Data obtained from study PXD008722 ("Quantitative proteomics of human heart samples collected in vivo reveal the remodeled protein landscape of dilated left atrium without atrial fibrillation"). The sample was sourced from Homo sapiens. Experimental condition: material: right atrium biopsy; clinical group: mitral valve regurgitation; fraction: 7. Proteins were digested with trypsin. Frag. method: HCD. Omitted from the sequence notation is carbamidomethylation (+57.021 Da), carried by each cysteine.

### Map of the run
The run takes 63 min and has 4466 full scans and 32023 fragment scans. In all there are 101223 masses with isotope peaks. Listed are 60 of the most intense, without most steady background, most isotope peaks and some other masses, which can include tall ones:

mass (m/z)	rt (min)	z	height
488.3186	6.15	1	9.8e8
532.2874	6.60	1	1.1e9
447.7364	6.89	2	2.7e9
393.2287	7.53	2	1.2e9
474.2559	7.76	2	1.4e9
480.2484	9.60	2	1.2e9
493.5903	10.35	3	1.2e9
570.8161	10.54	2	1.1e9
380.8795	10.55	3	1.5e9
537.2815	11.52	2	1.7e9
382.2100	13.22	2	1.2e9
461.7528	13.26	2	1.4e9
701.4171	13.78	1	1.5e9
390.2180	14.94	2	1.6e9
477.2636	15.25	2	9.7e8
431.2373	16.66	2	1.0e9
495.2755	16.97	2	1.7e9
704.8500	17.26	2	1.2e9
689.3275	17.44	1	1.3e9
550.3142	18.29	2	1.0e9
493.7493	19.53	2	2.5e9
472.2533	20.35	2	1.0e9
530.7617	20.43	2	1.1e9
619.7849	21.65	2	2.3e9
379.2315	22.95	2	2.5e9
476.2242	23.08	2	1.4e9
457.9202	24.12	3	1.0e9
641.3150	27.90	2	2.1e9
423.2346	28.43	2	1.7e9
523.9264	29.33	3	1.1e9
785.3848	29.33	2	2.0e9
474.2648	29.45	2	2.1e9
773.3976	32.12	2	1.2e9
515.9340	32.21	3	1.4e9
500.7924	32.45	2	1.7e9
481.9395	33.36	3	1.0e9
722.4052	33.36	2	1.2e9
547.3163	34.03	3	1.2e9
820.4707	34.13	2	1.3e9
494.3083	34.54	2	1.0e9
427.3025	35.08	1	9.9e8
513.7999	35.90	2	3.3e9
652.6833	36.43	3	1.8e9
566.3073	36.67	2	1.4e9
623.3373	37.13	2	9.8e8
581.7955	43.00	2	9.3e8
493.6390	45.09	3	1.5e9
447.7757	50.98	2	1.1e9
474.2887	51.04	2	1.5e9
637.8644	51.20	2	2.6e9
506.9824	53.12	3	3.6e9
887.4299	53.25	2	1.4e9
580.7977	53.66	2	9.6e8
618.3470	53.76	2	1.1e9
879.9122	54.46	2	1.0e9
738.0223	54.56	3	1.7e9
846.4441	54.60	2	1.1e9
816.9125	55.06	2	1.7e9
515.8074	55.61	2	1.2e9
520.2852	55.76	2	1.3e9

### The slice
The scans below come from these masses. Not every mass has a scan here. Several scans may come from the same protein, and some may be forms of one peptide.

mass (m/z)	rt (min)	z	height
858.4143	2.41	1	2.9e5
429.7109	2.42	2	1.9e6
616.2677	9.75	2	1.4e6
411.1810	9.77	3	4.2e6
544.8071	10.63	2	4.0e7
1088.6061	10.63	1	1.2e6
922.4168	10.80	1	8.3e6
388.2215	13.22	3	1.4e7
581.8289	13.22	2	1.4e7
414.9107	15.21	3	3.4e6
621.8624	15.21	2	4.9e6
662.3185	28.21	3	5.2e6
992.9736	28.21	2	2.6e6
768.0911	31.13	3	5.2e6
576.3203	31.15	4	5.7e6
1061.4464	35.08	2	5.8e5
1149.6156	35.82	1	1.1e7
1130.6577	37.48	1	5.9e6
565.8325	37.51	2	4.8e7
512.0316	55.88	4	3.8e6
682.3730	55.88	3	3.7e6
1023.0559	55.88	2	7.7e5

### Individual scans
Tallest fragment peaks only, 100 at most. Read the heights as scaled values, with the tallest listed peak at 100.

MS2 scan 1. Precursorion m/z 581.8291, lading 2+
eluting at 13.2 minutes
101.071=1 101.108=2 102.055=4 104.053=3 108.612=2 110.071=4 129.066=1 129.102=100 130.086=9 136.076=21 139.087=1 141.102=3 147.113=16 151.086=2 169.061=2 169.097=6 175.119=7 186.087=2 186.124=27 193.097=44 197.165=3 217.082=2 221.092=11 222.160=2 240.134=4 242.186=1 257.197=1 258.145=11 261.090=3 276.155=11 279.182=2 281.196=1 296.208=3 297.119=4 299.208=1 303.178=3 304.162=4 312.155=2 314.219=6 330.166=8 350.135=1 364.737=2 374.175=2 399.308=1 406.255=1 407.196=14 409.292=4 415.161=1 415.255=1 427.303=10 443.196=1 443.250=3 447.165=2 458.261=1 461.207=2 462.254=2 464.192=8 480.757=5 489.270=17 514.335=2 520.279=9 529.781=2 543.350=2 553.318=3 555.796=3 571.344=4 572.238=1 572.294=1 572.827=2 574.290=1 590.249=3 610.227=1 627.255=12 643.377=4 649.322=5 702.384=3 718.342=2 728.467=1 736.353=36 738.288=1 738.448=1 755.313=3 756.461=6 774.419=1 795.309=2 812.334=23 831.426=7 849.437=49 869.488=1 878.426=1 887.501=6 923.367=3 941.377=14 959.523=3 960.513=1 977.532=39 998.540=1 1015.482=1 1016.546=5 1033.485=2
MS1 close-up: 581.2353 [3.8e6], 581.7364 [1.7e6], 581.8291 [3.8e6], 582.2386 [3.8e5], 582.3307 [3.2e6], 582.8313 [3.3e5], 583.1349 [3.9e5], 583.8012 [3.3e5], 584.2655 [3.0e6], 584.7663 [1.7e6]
Candidate: GKKLSEIMEK (prob. 99%)
Ion assignments: y1 147.113, y2 276.155, y3 407.196, y4 520.279, y5 649.322, y6 736.353, y7 849.437, y8 977.532, y8++ 489.270, y9++ 553.318, b2 186.124, b3 314.219, b4 427.303, b5 514.335, b6 643.377, b7 756.461, b8 887.501, b9 1016.546, y1-H2O 129.102, y1-NH3 130.086, y2-H2O 258.145, y6-H2O 718.342, y7-H2O 831.426, y8-H2O 959.523, y8-NH3 960.513, y8-NH3++ 480.757, b2-NH3 169.097, b3-H2O 296.208, b4-H2O 409.292, b7-H2O 738.448, b8-H2O 869.488, b9-H2O 998.540, a4 399.308, a7 728.467, prec-H2O++ 572.827, int(SE) 217.082, int(KL) 242.186, int(KK) 257.197, int(ME) 261.090, int(LSE-H2O) 312.155, int(LSE) 330.166, int(EIM) 374.175, int(LSEI) 443.250, int(KLSE) 458.261, int(SEIM) 461.207, imm. K 101.108, imm. E 102.055, imm. M 104.053
Probable co-eluting peptide: GYEGQYCER/2 at m/z 581.24, with y1 175.119, b2 221.092, y2 304.162, b3 350.135, y3 464.192, y4 627.255, y5 755.313, y6 812.334, y7 941.377

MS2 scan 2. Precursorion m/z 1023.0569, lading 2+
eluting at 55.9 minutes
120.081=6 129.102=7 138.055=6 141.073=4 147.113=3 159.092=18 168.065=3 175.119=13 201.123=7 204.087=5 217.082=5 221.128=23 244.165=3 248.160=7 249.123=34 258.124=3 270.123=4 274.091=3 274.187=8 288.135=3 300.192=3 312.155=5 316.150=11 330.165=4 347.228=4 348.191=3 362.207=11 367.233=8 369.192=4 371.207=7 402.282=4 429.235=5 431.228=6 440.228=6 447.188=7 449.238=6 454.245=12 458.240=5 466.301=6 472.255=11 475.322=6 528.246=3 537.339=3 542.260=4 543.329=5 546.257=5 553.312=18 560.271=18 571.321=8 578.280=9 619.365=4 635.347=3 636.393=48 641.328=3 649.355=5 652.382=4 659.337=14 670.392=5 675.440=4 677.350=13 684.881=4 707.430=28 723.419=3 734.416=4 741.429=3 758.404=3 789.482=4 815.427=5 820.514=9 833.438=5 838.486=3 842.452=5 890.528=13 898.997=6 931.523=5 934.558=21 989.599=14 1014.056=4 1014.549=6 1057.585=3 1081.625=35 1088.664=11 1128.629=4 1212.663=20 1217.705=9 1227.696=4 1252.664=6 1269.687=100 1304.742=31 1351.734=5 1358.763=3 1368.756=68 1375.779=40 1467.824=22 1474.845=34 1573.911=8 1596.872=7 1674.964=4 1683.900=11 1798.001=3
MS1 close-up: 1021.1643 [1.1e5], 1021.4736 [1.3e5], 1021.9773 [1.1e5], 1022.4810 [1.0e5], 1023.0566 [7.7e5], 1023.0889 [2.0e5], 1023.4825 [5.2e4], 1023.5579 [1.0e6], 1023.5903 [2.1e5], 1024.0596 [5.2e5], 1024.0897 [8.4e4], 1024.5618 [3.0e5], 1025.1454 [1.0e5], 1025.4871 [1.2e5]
Candidate: TFLSEVVGMFNIAPHKVR (prob. 99%)
Ion assignments: y1 175.119, y2 274.187, y3 402.282, y5 636.393, y6 707.430, y7 820.514, y8 934.558, y9 1081.625, y10 1212.663, y11 1269.687, y11++ 635.347, y12 1368.756, y12++ 684.881, y13 1467.824, y13++ 734.416, y14 1596.872, y15 1683.900, y15++ 842.452, y16++ 898.997, b2 249.123, b3 362.207, b4 449.238, b5 578.280, b6 677.350, b8 833.438, y5-NH3 619.365, y11-NH3 1252.664, y12-NH3 1351.734, b4-H2O 431.228, b5-H2O 560.271, b6-H2O 659.337, b7-H2O 758.404, b8-H2O 815.427, a2 221.128, a6 649.355, prec-H2O++ 1014.056, int(LS) 201.123, int(SE) 217.082, int(VGM) 288.135, int(LSE-H2O) 312.155, int(SEV) 316.150, int(LSE) 330.165, int(FLS) 348.191, int(LSEV) 429.235, imm. F 120.081, prec-H2O++ 13C 1014.549

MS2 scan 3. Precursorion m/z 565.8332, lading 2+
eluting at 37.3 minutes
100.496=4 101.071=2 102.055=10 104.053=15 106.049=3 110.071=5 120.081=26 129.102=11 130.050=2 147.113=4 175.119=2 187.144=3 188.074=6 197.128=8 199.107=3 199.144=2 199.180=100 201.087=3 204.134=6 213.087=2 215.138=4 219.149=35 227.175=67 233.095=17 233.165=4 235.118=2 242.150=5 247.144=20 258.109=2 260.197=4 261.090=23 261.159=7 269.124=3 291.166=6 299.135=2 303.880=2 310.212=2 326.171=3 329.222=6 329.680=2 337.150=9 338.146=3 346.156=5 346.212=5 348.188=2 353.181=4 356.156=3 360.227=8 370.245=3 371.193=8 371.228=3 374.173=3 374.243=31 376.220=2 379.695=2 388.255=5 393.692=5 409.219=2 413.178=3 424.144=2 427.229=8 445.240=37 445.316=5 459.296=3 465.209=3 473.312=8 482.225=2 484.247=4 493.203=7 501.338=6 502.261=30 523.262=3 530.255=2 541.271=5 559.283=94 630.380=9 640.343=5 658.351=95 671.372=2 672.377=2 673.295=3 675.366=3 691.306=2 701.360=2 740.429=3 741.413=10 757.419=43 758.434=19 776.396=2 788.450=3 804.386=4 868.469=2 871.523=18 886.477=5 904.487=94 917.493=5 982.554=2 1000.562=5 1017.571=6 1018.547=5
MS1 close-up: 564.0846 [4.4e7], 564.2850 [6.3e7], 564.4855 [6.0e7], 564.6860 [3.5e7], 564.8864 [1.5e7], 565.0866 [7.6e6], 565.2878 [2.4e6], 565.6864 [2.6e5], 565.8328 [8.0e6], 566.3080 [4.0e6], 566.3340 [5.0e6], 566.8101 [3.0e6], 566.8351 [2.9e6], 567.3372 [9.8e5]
Candidate: IIFVVGGPGSGK (prob. 99%)
Ion assignments: y1 147.113, y2 204.134, y3 291.166, y4 348.188, y5 445.240, y6 502.261, y7 559.283, y8 658.351, y8++ 329.680, y9 757.419, y10 904.487, y11 1017.571, b2 227.175, b3 374.243, b4 473.312, y1-H2O 129.102, y5-H2O 427.229, y6-H2O 484.247, y7-H2O 541.271, y8-H2O 640.343, y10-H2O 886.477, a2 199.180, a4 445.316, int(VV) 199.144, int(FV-CO) 219.149, int(IF-CO) 233.165, int(FV) 247.144, int(IF) 261.159, int(GGPG) 269.124, int(GPGS) 299.135, int(FVV) 346.212, int(IFV) 360.227, int(IFVV) 459.296, imm. F 120.081
Probable co-eluting peptide: MELQEIQLK/2 at m/z 566.31, with y2 260.197, b2 261.090, b3 374.173, y3 388.255, y4 501.338, y5 630.380, y7 871.523, y8 1000.562

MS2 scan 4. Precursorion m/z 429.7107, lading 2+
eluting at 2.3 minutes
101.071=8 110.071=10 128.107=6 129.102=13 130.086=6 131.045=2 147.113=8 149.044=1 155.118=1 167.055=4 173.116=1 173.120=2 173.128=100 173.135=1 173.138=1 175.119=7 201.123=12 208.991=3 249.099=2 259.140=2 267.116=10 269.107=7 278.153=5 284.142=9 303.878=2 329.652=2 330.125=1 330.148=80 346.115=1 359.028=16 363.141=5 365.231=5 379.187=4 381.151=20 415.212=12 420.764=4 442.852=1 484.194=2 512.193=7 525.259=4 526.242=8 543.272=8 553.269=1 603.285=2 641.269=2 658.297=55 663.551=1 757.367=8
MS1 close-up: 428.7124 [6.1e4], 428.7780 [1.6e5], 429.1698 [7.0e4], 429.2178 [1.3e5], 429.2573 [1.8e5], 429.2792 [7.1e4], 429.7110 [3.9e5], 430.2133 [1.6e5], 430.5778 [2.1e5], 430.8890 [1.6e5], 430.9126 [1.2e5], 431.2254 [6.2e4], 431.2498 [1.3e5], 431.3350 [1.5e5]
Candidate: TVDQHMK (prob. 99%)
Ion assignments: y1 147.113, y2 278.153, y3 415.212, y4 543.272, y5 658.297, y5++ 329.652, y6 757.367, y6++ 379.187, b2 201.123, y1-H2O 129.102, y1-NH3 130.086, y4-H2O 525.259, y4-NH3 526.242, y5-NH3 641.269, a2 173.128, int(HM) 269.107, int(DQH) 381.151, int(DQHM) 512.193, imm. Q 101.071, imm. H 110.071

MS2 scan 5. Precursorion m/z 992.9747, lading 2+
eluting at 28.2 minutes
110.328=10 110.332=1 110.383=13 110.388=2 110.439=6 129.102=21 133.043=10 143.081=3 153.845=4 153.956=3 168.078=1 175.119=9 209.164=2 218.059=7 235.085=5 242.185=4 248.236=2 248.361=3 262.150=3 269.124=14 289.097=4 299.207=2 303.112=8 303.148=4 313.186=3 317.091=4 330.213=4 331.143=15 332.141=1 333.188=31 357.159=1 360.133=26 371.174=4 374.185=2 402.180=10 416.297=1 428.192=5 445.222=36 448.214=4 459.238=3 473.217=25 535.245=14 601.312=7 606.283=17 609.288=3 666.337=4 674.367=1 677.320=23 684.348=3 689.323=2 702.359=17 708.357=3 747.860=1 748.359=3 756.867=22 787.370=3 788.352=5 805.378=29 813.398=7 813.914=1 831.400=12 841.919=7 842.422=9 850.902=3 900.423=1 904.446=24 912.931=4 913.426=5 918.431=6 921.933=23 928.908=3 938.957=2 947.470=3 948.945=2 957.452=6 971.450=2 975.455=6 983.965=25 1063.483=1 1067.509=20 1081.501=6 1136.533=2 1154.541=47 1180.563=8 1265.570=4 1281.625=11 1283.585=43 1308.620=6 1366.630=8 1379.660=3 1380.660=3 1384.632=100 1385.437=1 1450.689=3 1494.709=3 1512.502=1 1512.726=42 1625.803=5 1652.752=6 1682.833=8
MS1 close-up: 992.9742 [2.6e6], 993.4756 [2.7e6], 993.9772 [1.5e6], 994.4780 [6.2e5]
Candidate: AACGLKTESYVQAASDASR (prob. 99%)
Ion assignments: y1 175.119, y2 262.150, y3 333.188, y4 448.214, y5 535.245, y6 606.283, y7 677.320, y8 805.378, y9 904.446, y10 1067.509, y11 1154.541, y12 1283.585, y13 1384.632, y14 1512.726, y14++ 756.867, y15 1625.803, y16 1682.833, y16++ 841.919, y17++ 921.933, y18++ 957.452, b2 143.081, b3 303.112, b4 360.133, b5 473.217, b6 601.312, b7 702.359, b8 831.400, b9 918.431, b10 1081.501, b11 1180.563, b12 1308.620, b13 1379.660, b14 1450.689, b16 1652.752, y8-H2O 787.370, y8-NH3 788.352, y11-H2O 1136.533, y12-H2O 1265.570, y13-H2O 1366.630, y14-H2O 1494.709, y14-H2O++ 747.860, y14-NH3++ 748.359, y17-H2O++ 912.931, y17-NH3++ 913.426, y18-NH3++ 948.945, b7-H2O 684.348, b9-H2O 900.423, b10-H2O 1063.483, a5 445.222, a7 674.367, prec-H2O++ 983.965, int(CG) 218.059, int(LK) 242.185, int(ACG) 289.097, int(GLK) 299.207, int(CGL) 331.143, int(ACGL) 402.180, int(CGLK) 459.238, imm. C(cam) 133.043, y16++ 13C 842.422, b13 13C 1380.660

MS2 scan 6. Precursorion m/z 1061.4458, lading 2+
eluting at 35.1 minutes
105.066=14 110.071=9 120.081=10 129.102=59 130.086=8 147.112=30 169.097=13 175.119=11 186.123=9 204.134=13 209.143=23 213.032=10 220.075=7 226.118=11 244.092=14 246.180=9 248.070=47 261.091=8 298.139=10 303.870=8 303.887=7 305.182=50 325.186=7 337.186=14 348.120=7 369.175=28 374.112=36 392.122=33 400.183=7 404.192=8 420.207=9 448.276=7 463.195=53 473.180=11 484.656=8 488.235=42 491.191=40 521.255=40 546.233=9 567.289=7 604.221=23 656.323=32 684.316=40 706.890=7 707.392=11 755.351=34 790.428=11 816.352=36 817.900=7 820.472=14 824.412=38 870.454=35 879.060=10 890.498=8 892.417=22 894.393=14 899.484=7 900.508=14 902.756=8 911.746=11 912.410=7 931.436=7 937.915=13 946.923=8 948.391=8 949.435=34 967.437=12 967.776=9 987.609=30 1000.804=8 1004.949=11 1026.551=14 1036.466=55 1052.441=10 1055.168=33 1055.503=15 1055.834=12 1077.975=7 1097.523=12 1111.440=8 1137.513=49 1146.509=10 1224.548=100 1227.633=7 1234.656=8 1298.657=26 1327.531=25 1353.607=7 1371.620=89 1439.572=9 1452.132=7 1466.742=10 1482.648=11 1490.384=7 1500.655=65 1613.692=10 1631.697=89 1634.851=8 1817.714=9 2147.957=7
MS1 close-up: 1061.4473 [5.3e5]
Candidate: SCSGVMEFSTSGHAYTDTGK (prob. 99%)
Ion assignments: y1 147.112, y2 204.134, y3 305.182, y4 420.207, y5 521.255, y6 684.316, y7 755.351, y8 892.417, y9 949.435, y10 1036.466, y11 1137.513, y12 1224.548, y13 1371.620, y14 1500.655, y15 1631.697, y15++ 816.352, y17++ 894.393, y18++ 937.915, b2 248.070, b4 392.122, b5 491.191, b17 1817.714, y1-H2O 129.102, y1-NH3 130.086, y2-H2O 186.123, y13-H2O 1353.607, y14-H2O 1482.648, y15-H2O 1613.692, b4-H2O 374.112, b5-H2O 473.180, b6-H2O 604.221, a2 220.075, a5 463.195, prec-H2O++ 1052.441, int(ME) 261.091, imm. H 110.071, imm. F 120.081

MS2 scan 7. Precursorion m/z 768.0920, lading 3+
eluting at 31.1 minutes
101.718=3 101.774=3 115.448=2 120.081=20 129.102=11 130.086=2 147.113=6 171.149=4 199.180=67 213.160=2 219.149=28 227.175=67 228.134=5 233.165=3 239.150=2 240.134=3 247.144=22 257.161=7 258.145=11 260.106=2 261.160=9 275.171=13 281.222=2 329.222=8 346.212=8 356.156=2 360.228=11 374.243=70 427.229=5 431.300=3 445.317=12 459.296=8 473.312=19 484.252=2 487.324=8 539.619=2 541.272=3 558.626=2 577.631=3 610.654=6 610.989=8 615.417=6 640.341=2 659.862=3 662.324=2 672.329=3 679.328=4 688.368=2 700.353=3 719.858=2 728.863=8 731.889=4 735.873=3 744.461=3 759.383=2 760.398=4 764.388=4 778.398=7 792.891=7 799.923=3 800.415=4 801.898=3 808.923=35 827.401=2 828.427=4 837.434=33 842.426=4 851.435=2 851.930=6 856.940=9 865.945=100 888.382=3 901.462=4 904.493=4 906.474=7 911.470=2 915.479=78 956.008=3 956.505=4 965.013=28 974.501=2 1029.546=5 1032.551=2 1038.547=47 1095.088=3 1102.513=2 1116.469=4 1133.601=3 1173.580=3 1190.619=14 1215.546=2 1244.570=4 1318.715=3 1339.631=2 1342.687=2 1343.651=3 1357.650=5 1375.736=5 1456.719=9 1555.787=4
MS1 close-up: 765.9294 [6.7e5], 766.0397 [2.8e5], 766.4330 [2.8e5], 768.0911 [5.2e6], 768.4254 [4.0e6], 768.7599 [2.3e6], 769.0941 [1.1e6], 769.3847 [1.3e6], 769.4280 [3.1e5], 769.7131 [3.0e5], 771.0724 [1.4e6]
Against scan 3, this peptide measures about 1171.60 Da heavier. Shared peaks include scan 3's b2, b3, b4 and y1. Shifted by that mass, divided by the ion's charge: scan 3's y2 to 1375.736 (y12 here), y8++ to 915.479 (y18++ here).
Candidate: IIFVVGGPGSGKGTQCEKIVQK (prob. 99%)
Ion assignments: y1 147.113, y2 275.171, y4 487.324, y5 615.417, y6 744.461, y7 904.493, y8 1032.551, y9 1133.601, y10 1190.619, y11 1318.715, y11++ 659.862, y12 1375.736, y12++ 688.368, y13++ 731.889, y14++ 760.398, y15++ 808.923, y16++ 837.434, y17++ 865.945, y18++ 915.479, y20++ 1038.547, y21++ 1095.088, b2 227.175, b3 374.243, b4 473.312, b19++ 965.013, y1-H2O 129.102, y1-NH3 130.086, y2-H2O 257.161, y2-NH3 258.145, y15-H2O++ 799.923, y15-NH3++ 800.415, y16-H2O++ 828.427, y17-H2O++ 856.940, y18-H2O++ 906.474, y20-H2O++ 1029.546, b19-H2O++ 956.008, b19-NH3++ 956.505, a2 199.180, a4 445.317, int(IV) 213.160, int(FV-CO) 219.149, int(VQ) 228.134, int(IF-CO) 233.165, int(FV) 247.144, int(IF) 261.160, int(FVV) 346.212, int(IFV) 360.228, int(PGSGK) 427.229, int(IFVV) 459.296, int(PGSGKG) 484.252, imm. F 120.081

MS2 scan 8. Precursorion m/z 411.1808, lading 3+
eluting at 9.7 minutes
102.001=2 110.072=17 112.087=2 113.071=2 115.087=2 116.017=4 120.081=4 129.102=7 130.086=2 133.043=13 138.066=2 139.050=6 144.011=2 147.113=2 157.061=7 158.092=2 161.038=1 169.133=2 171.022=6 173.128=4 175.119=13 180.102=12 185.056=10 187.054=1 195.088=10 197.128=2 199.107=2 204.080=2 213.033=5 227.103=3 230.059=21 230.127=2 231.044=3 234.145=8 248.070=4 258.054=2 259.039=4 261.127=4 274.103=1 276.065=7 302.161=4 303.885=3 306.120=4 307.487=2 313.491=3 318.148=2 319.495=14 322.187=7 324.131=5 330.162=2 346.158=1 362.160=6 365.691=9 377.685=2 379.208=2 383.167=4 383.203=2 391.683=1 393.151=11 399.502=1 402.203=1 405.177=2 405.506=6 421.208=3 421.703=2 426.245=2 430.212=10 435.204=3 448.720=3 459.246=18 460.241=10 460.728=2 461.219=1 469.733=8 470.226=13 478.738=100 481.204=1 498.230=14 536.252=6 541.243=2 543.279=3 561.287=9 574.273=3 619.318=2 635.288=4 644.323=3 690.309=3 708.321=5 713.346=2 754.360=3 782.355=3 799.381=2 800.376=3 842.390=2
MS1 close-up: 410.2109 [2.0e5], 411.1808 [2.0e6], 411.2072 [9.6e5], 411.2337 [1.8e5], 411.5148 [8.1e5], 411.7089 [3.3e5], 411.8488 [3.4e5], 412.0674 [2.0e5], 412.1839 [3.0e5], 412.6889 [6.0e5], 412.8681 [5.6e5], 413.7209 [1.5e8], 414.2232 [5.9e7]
Candidate: CDPERDHFR (prob. 99%)
Ion assignments: y1 175.119, y2 322.187, y3 459.246, y3++ 230.127, y4 574.273, y5++ 365.691, y6++ 430.212, y7++ 478.738, y7+++ 319.495, y8++ 536.252, b2 276.065, y1-NH3 158.092, y5-NH3 713.346, y6-NH3 842.390, y6-H2O++ 421.208, y6-NH3++ 421.703, y7-H2O++ 469.733, y7-NH3++ 470.226, b2-H2O 258.054, a1 133.043, a2 248.070, prec-H2O+++ 405.177, prec-NH3+++ 405.506, int(PE-CO) 199.107, int(PE) 227.103, int(PER) 383.203, int(DPER) 498.230, int(PERDH) 635.288, int(PERDHF) 782.355, imm. H 110.072, imm. R-NH3 112.087, imm. F 120.081

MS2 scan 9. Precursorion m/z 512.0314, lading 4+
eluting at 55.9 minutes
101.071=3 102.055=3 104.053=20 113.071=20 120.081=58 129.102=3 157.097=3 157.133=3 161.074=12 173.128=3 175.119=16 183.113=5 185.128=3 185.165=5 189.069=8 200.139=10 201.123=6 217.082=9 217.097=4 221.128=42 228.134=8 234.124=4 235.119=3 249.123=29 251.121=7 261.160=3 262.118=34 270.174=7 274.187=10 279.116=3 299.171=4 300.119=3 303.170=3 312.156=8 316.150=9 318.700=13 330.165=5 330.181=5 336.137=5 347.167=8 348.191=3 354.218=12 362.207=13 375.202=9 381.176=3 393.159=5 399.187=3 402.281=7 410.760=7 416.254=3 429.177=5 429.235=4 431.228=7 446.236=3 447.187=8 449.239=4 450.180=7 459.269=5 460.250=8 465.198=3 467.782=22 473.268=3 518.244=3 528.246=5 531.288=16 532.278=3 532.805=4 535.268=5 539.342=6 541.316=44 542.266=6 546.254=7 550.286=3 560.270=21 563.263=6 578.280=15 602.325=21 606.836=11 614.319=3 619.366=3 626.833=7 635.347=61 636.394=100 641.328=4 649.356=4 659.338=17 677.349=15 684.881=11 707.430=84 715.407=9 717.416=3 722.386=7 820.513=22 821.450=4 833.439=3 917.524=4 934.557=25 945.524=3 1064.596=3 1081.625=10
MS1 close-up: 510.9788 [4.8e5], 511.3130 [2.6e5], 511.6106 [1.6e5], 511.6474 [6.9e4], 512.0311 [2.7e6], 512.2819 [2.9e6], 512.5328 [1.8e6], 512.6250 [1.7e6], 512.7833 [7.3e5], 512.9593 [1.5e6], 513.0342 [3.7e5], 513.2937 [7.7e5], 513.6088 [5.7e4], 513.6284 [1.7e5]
Same neutral mass as scan 2, in a different charge state and at about the same time. Shared peaks include scan 2's y3, y5, y6, y7, y8, y9, y11++ and y12++.
Candidate: TFLSEVVGMFNIAPHKVR (prob. 99%)
Ion assignments: y1 175.119, y2 274.187, y3 402.281, y4 539.342, y4++ 270.174, y5 636.394, y5++ 318.700, y6 707.430, y6++ 354.218, y7 820.513, y7++ 410.760, y8 934.557, y8++ 467.782, y9 1081.625, y9++ 541.316, y10++ 606.836, y11++ 635.347, y12++ 684.881, b2 249.123, b3 362.207, b4 449.239, b5 578.280, b6 677.349, b8 833.439, y5-NH3 619.366, y8-NH3 917.524, y8-NH3++ 459.269, y9-NH3 1064.596, y9-NH3++ 532.805, y11-NH3++ 626.833, b4-H2O 431.228, b5-H2O 560.270, b6-H2O 659.338, a2 221.128, a5 550.286, a6 649.356, int(VG-CO) 129.102, int(VG) 157.097, int(IA-CO) 157.133, int(GM-CO) 161.074, int(LS-CO) 173.128, int(LS-H2O) 183.113, int(IA) 185.128, int(GM) 189.069, int(NI-CO) 200.139, int(LS) 201.123, int(SE) 217.082, int(NI) 228.134, int(FN-CO) 234.124, int(PH) 235.119, int(MF-CO) 251.121, int(FL) 261.160, int(FN) 262.118, int(MF) 279.116, int(NIA) 299.171, int(LSE-H2O) 312.156, int(SEV) 316.150, int(LSE) 330.165, int(FLS-H2O) 330.181, int(GMF) 336.137, int(FLS) 348.191, int(FNI) 375.202, int(MFN) 393.159, int(LSEV) 429.235, int(FNIA) 446.236, int(GMFN) 450.180, imm. E 102.055, imm. M 104.053, imm. F 120.081

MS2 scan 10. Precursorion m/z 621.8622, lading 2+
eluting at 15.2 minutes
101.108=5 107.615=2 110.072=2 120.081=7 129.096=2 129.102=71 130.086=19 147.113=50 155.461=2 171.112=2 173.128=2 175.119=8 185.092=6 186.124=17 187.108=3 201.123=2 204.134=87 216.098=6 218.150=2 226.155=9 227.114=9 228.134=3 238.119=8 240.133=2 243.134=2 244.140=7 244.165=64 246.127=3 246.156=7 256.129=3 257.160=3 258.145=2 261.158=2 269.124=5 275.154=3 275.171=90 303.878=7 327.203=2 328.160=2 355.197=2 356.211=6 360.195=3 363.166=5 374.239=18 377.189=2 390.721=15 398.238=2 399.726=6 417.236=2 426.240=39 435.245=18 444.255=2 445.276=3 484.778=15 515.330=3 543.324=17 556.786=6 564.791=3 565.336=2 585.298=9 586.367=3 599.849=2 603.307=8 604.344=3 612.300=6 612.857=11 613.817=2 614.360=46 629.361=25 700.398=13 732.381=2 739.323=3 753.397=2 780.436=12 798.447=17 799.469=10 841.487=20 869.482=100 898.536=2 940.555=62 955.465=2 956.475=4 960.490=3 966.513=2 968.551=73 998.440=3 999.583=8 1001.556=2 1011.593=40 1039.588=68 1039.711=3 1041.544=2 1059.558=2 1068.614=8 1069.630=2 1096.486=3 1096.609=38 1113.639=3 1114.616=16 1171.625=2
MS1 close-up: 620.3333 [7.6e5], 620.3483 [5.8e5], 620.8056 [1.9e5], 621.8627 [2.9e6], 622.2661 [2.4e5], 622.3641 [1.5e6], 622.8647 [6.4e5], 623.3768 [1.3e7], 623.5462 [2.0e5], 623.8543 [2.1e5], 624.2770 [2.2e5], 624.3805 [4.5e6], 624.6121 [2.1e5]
Candidate: SRTVVAPSAVAGK (prob. 99%)
Ion assignments: y1 147.113, y2 204.134, y3 275.171, y4 374.239, y5 445.276, y7 629.361, y8 700.398, y9 799.469, y10 898.536, y11 999.583, b2 244.140, b4 444.255, b5 543.324, b6 614.360, b7++ 356.211, b8 798.447, b8++ 399.726, b9 869.482, b9++ 435.245, b10 968.551, b10++ 484.778, b11 1039.588, b12 1096.609, y1-H2O 129.102, y1-NH3 130.086, y2-H2O 186.124, y2-NH3 187.108, y3-H2O 257.160, y3-NH3 258.145, b2-NH3 227.114, b3-NH3 328.160, b8-H2O 780.436, b8-H2O++ 390.721, a5 515.330, a6 586.367, a9 841.487, a10 940.555, a11 1011.593, a12 1068.614, prec-H2O++ 612.857, int(VA) 171.112, int(TV-CO) 173.128, int(PS) 185.092, int(TV) 201.123, int(VAG) 228.134, int(APS-H2O) 238.119, int(APS) 256.129, int(VAPS) 355.197, imm. K 101.108

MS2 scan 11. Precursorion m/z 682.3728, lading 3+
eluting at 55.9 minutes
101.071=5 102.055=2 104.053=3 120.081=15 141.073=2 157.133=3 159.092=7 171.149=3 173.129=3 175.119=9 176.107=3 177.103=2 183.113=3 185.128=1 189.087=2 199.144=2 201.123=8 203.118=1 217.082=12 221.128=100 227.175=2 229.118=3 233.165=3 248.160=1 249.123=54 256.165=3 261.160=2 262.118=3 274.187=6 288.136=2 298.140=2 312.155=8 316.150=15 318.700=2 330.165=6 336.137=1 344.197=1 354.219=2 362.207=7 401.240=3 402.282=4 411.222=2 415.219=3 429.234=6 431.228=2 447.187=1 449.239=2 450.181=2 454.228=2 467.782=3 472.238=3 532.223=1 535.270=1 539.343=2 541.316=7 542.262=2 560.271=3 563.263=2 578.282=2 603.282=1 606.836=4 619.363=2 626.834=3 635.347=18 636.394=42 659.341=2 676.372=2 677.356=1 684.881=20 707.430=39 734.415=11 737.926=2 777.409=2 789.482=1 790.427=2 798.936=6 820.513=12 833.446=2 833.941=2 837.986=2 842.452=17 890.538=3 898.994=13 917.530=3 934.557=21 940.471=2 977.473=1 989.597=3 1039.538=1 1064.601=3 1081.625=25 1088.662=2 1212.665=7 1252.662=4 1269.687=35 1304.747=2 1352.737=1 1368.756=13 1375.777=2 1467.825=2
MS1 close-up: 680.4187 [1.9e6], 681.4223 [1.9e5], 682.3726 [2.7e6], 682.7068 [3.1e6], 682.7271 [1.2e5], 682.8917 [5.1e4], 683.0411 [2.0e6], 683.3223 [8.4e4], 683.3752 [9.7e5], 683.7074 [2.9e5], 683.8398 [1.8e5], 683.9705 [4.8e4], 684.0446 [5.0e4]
Same neutral mass as scan 9, at another charge and at about the same time. Shared peaks include that scan's y7, y8, y8++, y9, y9++, y10++, y11++ and y12++.
Candidate: TFLSEVVGMFNIAPHKVR (prob. 99%)
Ion assignments: y1 175.119, y2 274.187, y3 402.282, y4 539.343, y5 636.394, y5++ 318.700, y6 707.430, y6++ 354.219, y7 820.513, y8 934.557, y8++ 467.782, y9 1081.625, y9++ 541.316, y10 1212.665, y10++ 606.836, y11 1269.687, y11++ 635.347, y12 1368.756, y12++ 684.881, y13 1467.825, y13++ 734.415, y14++ 798.936, y15++ 842.452, y16++ 898.994, b2 249.123, b3 362.207, b4 449.239, b5 578.282, b6 677.356, b8 833.446, y5-NH3 619.363, y8-NH3 917.530, y9-NH3 1064.601, y11-NH3 1252.662, y11-NH3++ 626.834, y14-NH3++ 790.427, y15-NH3++ 833.941, b3-H2O 344.197, b4-H2O 431.228, b5-H2O 560.271, b6-H2O 659.341, a2 221.128, prec-H2O+++ 676.372, int(IA-CO) 157.133, int(VV-CO) 171.149, int(LS-CO) 173.129, int(LS-H2O) 183.113, int(IA) 185.128, int(SE-CO) 189.087, int(VV) 199.144, int(LS) 201.123, int(SE) 217.082, int(EV) 229.118, int(FL-CO) 233.165, int(VVG) 256.165, int(FL) 261.160, int(FN) 262.118, int(VGM) 288.136, int(SEV-H2O) 298.140, int(LSE-H2O) 312.155, int(SEV) 316.150, int(LSE) 330.165, int(GMF) 336.137, int(SEVV) 415.219, int(LSEV) 429.234, int(GMFN) 450.181, imm. E 102.055, imm. M 104.053, imm. F 120.081

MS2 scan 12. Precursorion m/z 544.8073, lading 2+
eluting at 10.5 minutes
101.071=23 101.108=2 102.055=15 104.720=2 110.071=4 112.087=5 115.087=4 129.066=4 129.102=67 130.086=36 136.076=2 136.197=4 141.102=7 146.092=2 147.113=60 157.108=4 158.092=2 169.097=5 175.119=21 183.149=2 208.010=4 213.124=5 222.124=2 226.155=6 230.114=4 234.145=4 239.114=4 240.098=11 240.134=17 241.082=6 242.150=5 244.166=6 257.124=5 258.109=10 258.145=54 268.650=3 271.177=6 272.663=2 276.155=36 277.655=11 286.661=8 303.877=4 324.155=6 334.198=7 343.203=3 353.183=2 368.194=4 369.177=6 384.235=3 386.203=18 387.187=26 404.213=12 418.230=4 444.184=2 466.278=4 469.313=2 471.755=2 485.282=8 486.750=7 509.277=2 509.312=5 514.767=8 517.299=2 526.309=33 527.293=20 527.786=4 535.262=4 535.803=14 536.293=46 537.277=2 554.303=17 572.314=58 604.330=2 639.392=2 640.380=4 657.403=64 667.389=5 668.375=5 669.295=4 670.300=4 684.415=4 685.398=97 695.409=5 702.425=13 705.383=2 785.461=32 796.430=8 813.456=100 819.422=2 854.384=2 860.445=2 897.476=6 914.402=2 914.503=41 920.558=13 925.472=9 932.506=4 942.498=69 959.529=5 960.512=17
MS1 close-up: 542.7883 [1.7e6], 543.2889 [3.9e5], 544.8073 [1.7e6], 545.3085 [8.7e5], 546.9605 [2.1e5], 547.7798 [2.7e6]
Candidate: RLNTSIQEK (prob. 99%)
Ion assignments: y1 147.113, y2 276.155, y3 404.213, y4 517.299, y5 604.330, y6 705.383, y7 819.422, y8 932.506, b3 384.235, b4 485.282, b5 572.314, b5++ 286.661, b6 685.398, b6++ 343.203, b7 813.456, b8 942.498, b8++ 471.755, y1-H2O 129.102, y1-NH3 130.086, y2-H2O 258.145, y3-H2O 386.203, y3-NH3 387.187, b5-H2O 554.303, b5-H2O++ 277.655, b6-H2O 667.389, b6-NH3 668.375, b6-H2O++ 334.198, b7-NH3 796.430, b8-NH3 925.472, a6 657.403, a7 785.461, a8 914.503, prec-H2O++ 535.803, prec-NH3++ 536.293, int(QE-CO) 230.114, int(QE-H2O) 240.098, int(IQ) 242.150, int(QE) 258.109, imm. Q 101.071, imm. K 101.108, imm. E 102.055, imm. R-NH3 112.087

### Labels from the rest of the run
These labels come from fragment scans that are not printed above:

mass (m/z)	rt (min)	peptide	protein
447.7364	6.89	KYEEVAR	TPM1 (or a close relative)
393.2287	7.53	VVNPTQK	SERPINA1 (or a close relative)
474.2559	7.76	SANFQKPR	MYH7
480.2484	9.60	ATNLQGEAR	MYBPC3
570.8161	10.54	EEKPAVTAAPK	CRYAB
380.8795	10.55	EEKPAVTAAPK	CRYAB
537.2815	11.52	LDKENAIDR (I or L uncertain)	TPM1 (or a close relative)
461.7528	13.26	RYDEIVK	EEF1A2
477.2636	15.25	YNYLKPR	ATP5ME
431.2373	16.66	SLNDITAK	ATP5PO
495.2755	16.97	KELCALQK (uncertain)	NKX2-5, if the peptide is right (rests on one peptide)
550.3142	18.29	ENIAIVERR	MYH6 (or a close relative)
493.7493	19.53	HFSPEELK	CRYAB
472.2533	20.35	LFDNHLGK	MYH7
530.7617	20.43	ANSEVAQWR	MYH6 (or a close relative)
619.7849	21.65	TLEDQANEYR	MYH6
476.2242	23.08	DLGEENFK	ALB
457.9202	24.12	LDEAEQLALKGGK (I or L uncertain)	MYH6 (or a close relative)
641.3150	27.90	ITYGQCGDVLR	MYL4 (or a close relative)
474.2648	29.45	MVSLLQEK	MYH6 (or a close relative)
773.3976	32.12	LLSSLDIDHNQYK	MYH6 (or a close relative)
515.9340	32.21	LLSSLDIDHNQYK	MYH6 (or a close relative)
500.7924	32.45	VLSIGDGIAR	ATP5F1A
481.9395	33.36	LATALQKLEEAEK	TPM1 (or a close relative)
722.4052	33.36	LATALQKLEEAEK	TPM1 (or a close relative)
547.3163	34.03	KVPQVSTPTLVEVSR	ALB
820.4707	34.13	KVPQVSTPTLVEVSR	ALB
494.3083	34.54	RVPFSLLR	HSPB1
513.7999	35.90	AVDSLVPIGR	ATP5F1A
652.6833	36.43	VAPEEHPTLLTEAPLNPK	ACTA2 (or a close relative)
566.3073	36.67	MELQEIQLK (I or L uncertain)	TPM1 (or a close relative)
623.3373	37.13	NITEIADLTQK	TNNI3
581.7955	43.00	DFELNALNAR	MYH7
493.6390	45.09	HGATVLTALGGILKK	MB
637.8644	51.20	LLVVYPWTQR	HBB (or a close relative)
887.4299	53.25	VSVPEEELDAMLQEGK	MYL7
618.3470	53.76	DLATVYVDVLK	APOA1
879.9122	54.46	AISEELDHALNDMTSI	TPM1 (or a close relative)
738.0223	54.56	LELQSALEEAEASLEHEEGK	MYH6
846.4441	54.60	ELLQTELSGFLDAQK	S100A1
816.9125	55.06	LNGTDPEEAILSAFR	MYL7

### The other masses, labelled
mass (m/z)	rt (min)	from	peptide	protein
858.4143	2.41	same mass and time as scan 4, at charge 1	TVDQHMK	QRICH1
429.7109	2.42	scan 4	TVDQHMK	QRICH1
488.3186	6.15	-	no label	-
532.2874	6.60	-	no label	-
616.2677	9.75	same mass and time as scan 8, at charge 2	CDPERDHFR	UNC45B
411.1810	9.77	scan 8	CDPERDHFR	UNC45B
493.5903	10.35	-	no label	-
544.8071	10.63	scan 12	RLNTSIQEK	UNC45B
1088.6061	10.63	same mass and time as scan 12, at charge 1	RLNTSIQEK	UNC45B
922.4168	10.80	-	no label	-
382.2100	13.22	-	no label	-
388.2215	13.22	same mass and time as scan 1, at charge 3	GKKLSEIMEK	AK1
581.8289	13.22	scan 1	GKKLSEIMEK	AK1
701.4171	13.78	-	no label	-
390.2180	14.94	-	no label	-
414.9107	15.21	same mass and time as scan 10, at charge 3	SRTVVAPSAVAGK	NDUFB11
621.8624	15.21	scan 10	SRTVVAPSAVAGK	NDUFB11
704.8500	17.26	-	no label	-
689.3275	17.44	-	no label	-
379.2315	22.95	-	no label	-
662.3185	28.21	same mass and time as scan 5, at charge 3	AACGLKTESYVQAASDASR	UNC45B
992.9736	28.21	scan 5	AACGLKTESYVQAASDASR	UNC45B
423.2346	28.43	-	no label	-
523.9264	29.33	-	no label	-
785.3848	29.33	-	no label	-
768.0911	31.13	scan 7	IIFVVGGPGSGKGTQCEKIVQK	AK1
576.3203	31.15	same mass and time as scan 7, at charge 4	IIFVVGGPGSGKGTQCEKIVQK	AK1
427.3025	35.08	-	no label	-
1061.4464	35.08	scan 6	SCSGVMEFSTSGHAYTDTGK	a variant or close relative of VDAC3
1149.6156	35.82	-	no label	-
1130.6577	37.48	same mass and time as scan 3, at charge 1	IIFVVGGPGSGK	AK1
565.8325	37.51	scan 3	IIFVVGGPGSGK	AK1
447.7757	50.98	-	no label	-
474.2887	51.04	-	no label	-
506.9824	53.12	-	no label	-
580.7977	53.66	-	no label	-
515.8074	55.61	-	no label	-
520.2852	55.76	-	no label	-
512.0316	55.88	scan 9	TFLSEVVGMFNIAPHKVR	COL6A6
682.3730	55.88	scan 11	TFLSEVVGMFNIAPHKVR	COL6A6
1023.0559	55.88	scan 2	TFLSEVVGMFNIAPHKVR	COL6A6

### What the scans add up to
- Scans 1, 3 and 7: 3 peptides of Adenylate kinase isoenzyme 1 (AK1, P00568). These scans cover residues 10-31 and 54-63 of its 194 residues.
- Scans 5, 8 and 12: 3 peptides of Protein unc-45 homolog B (UNC45B, Q8IWX7). These scans cover residues 50-68, 119-127 and 368-376 of its 931 residues.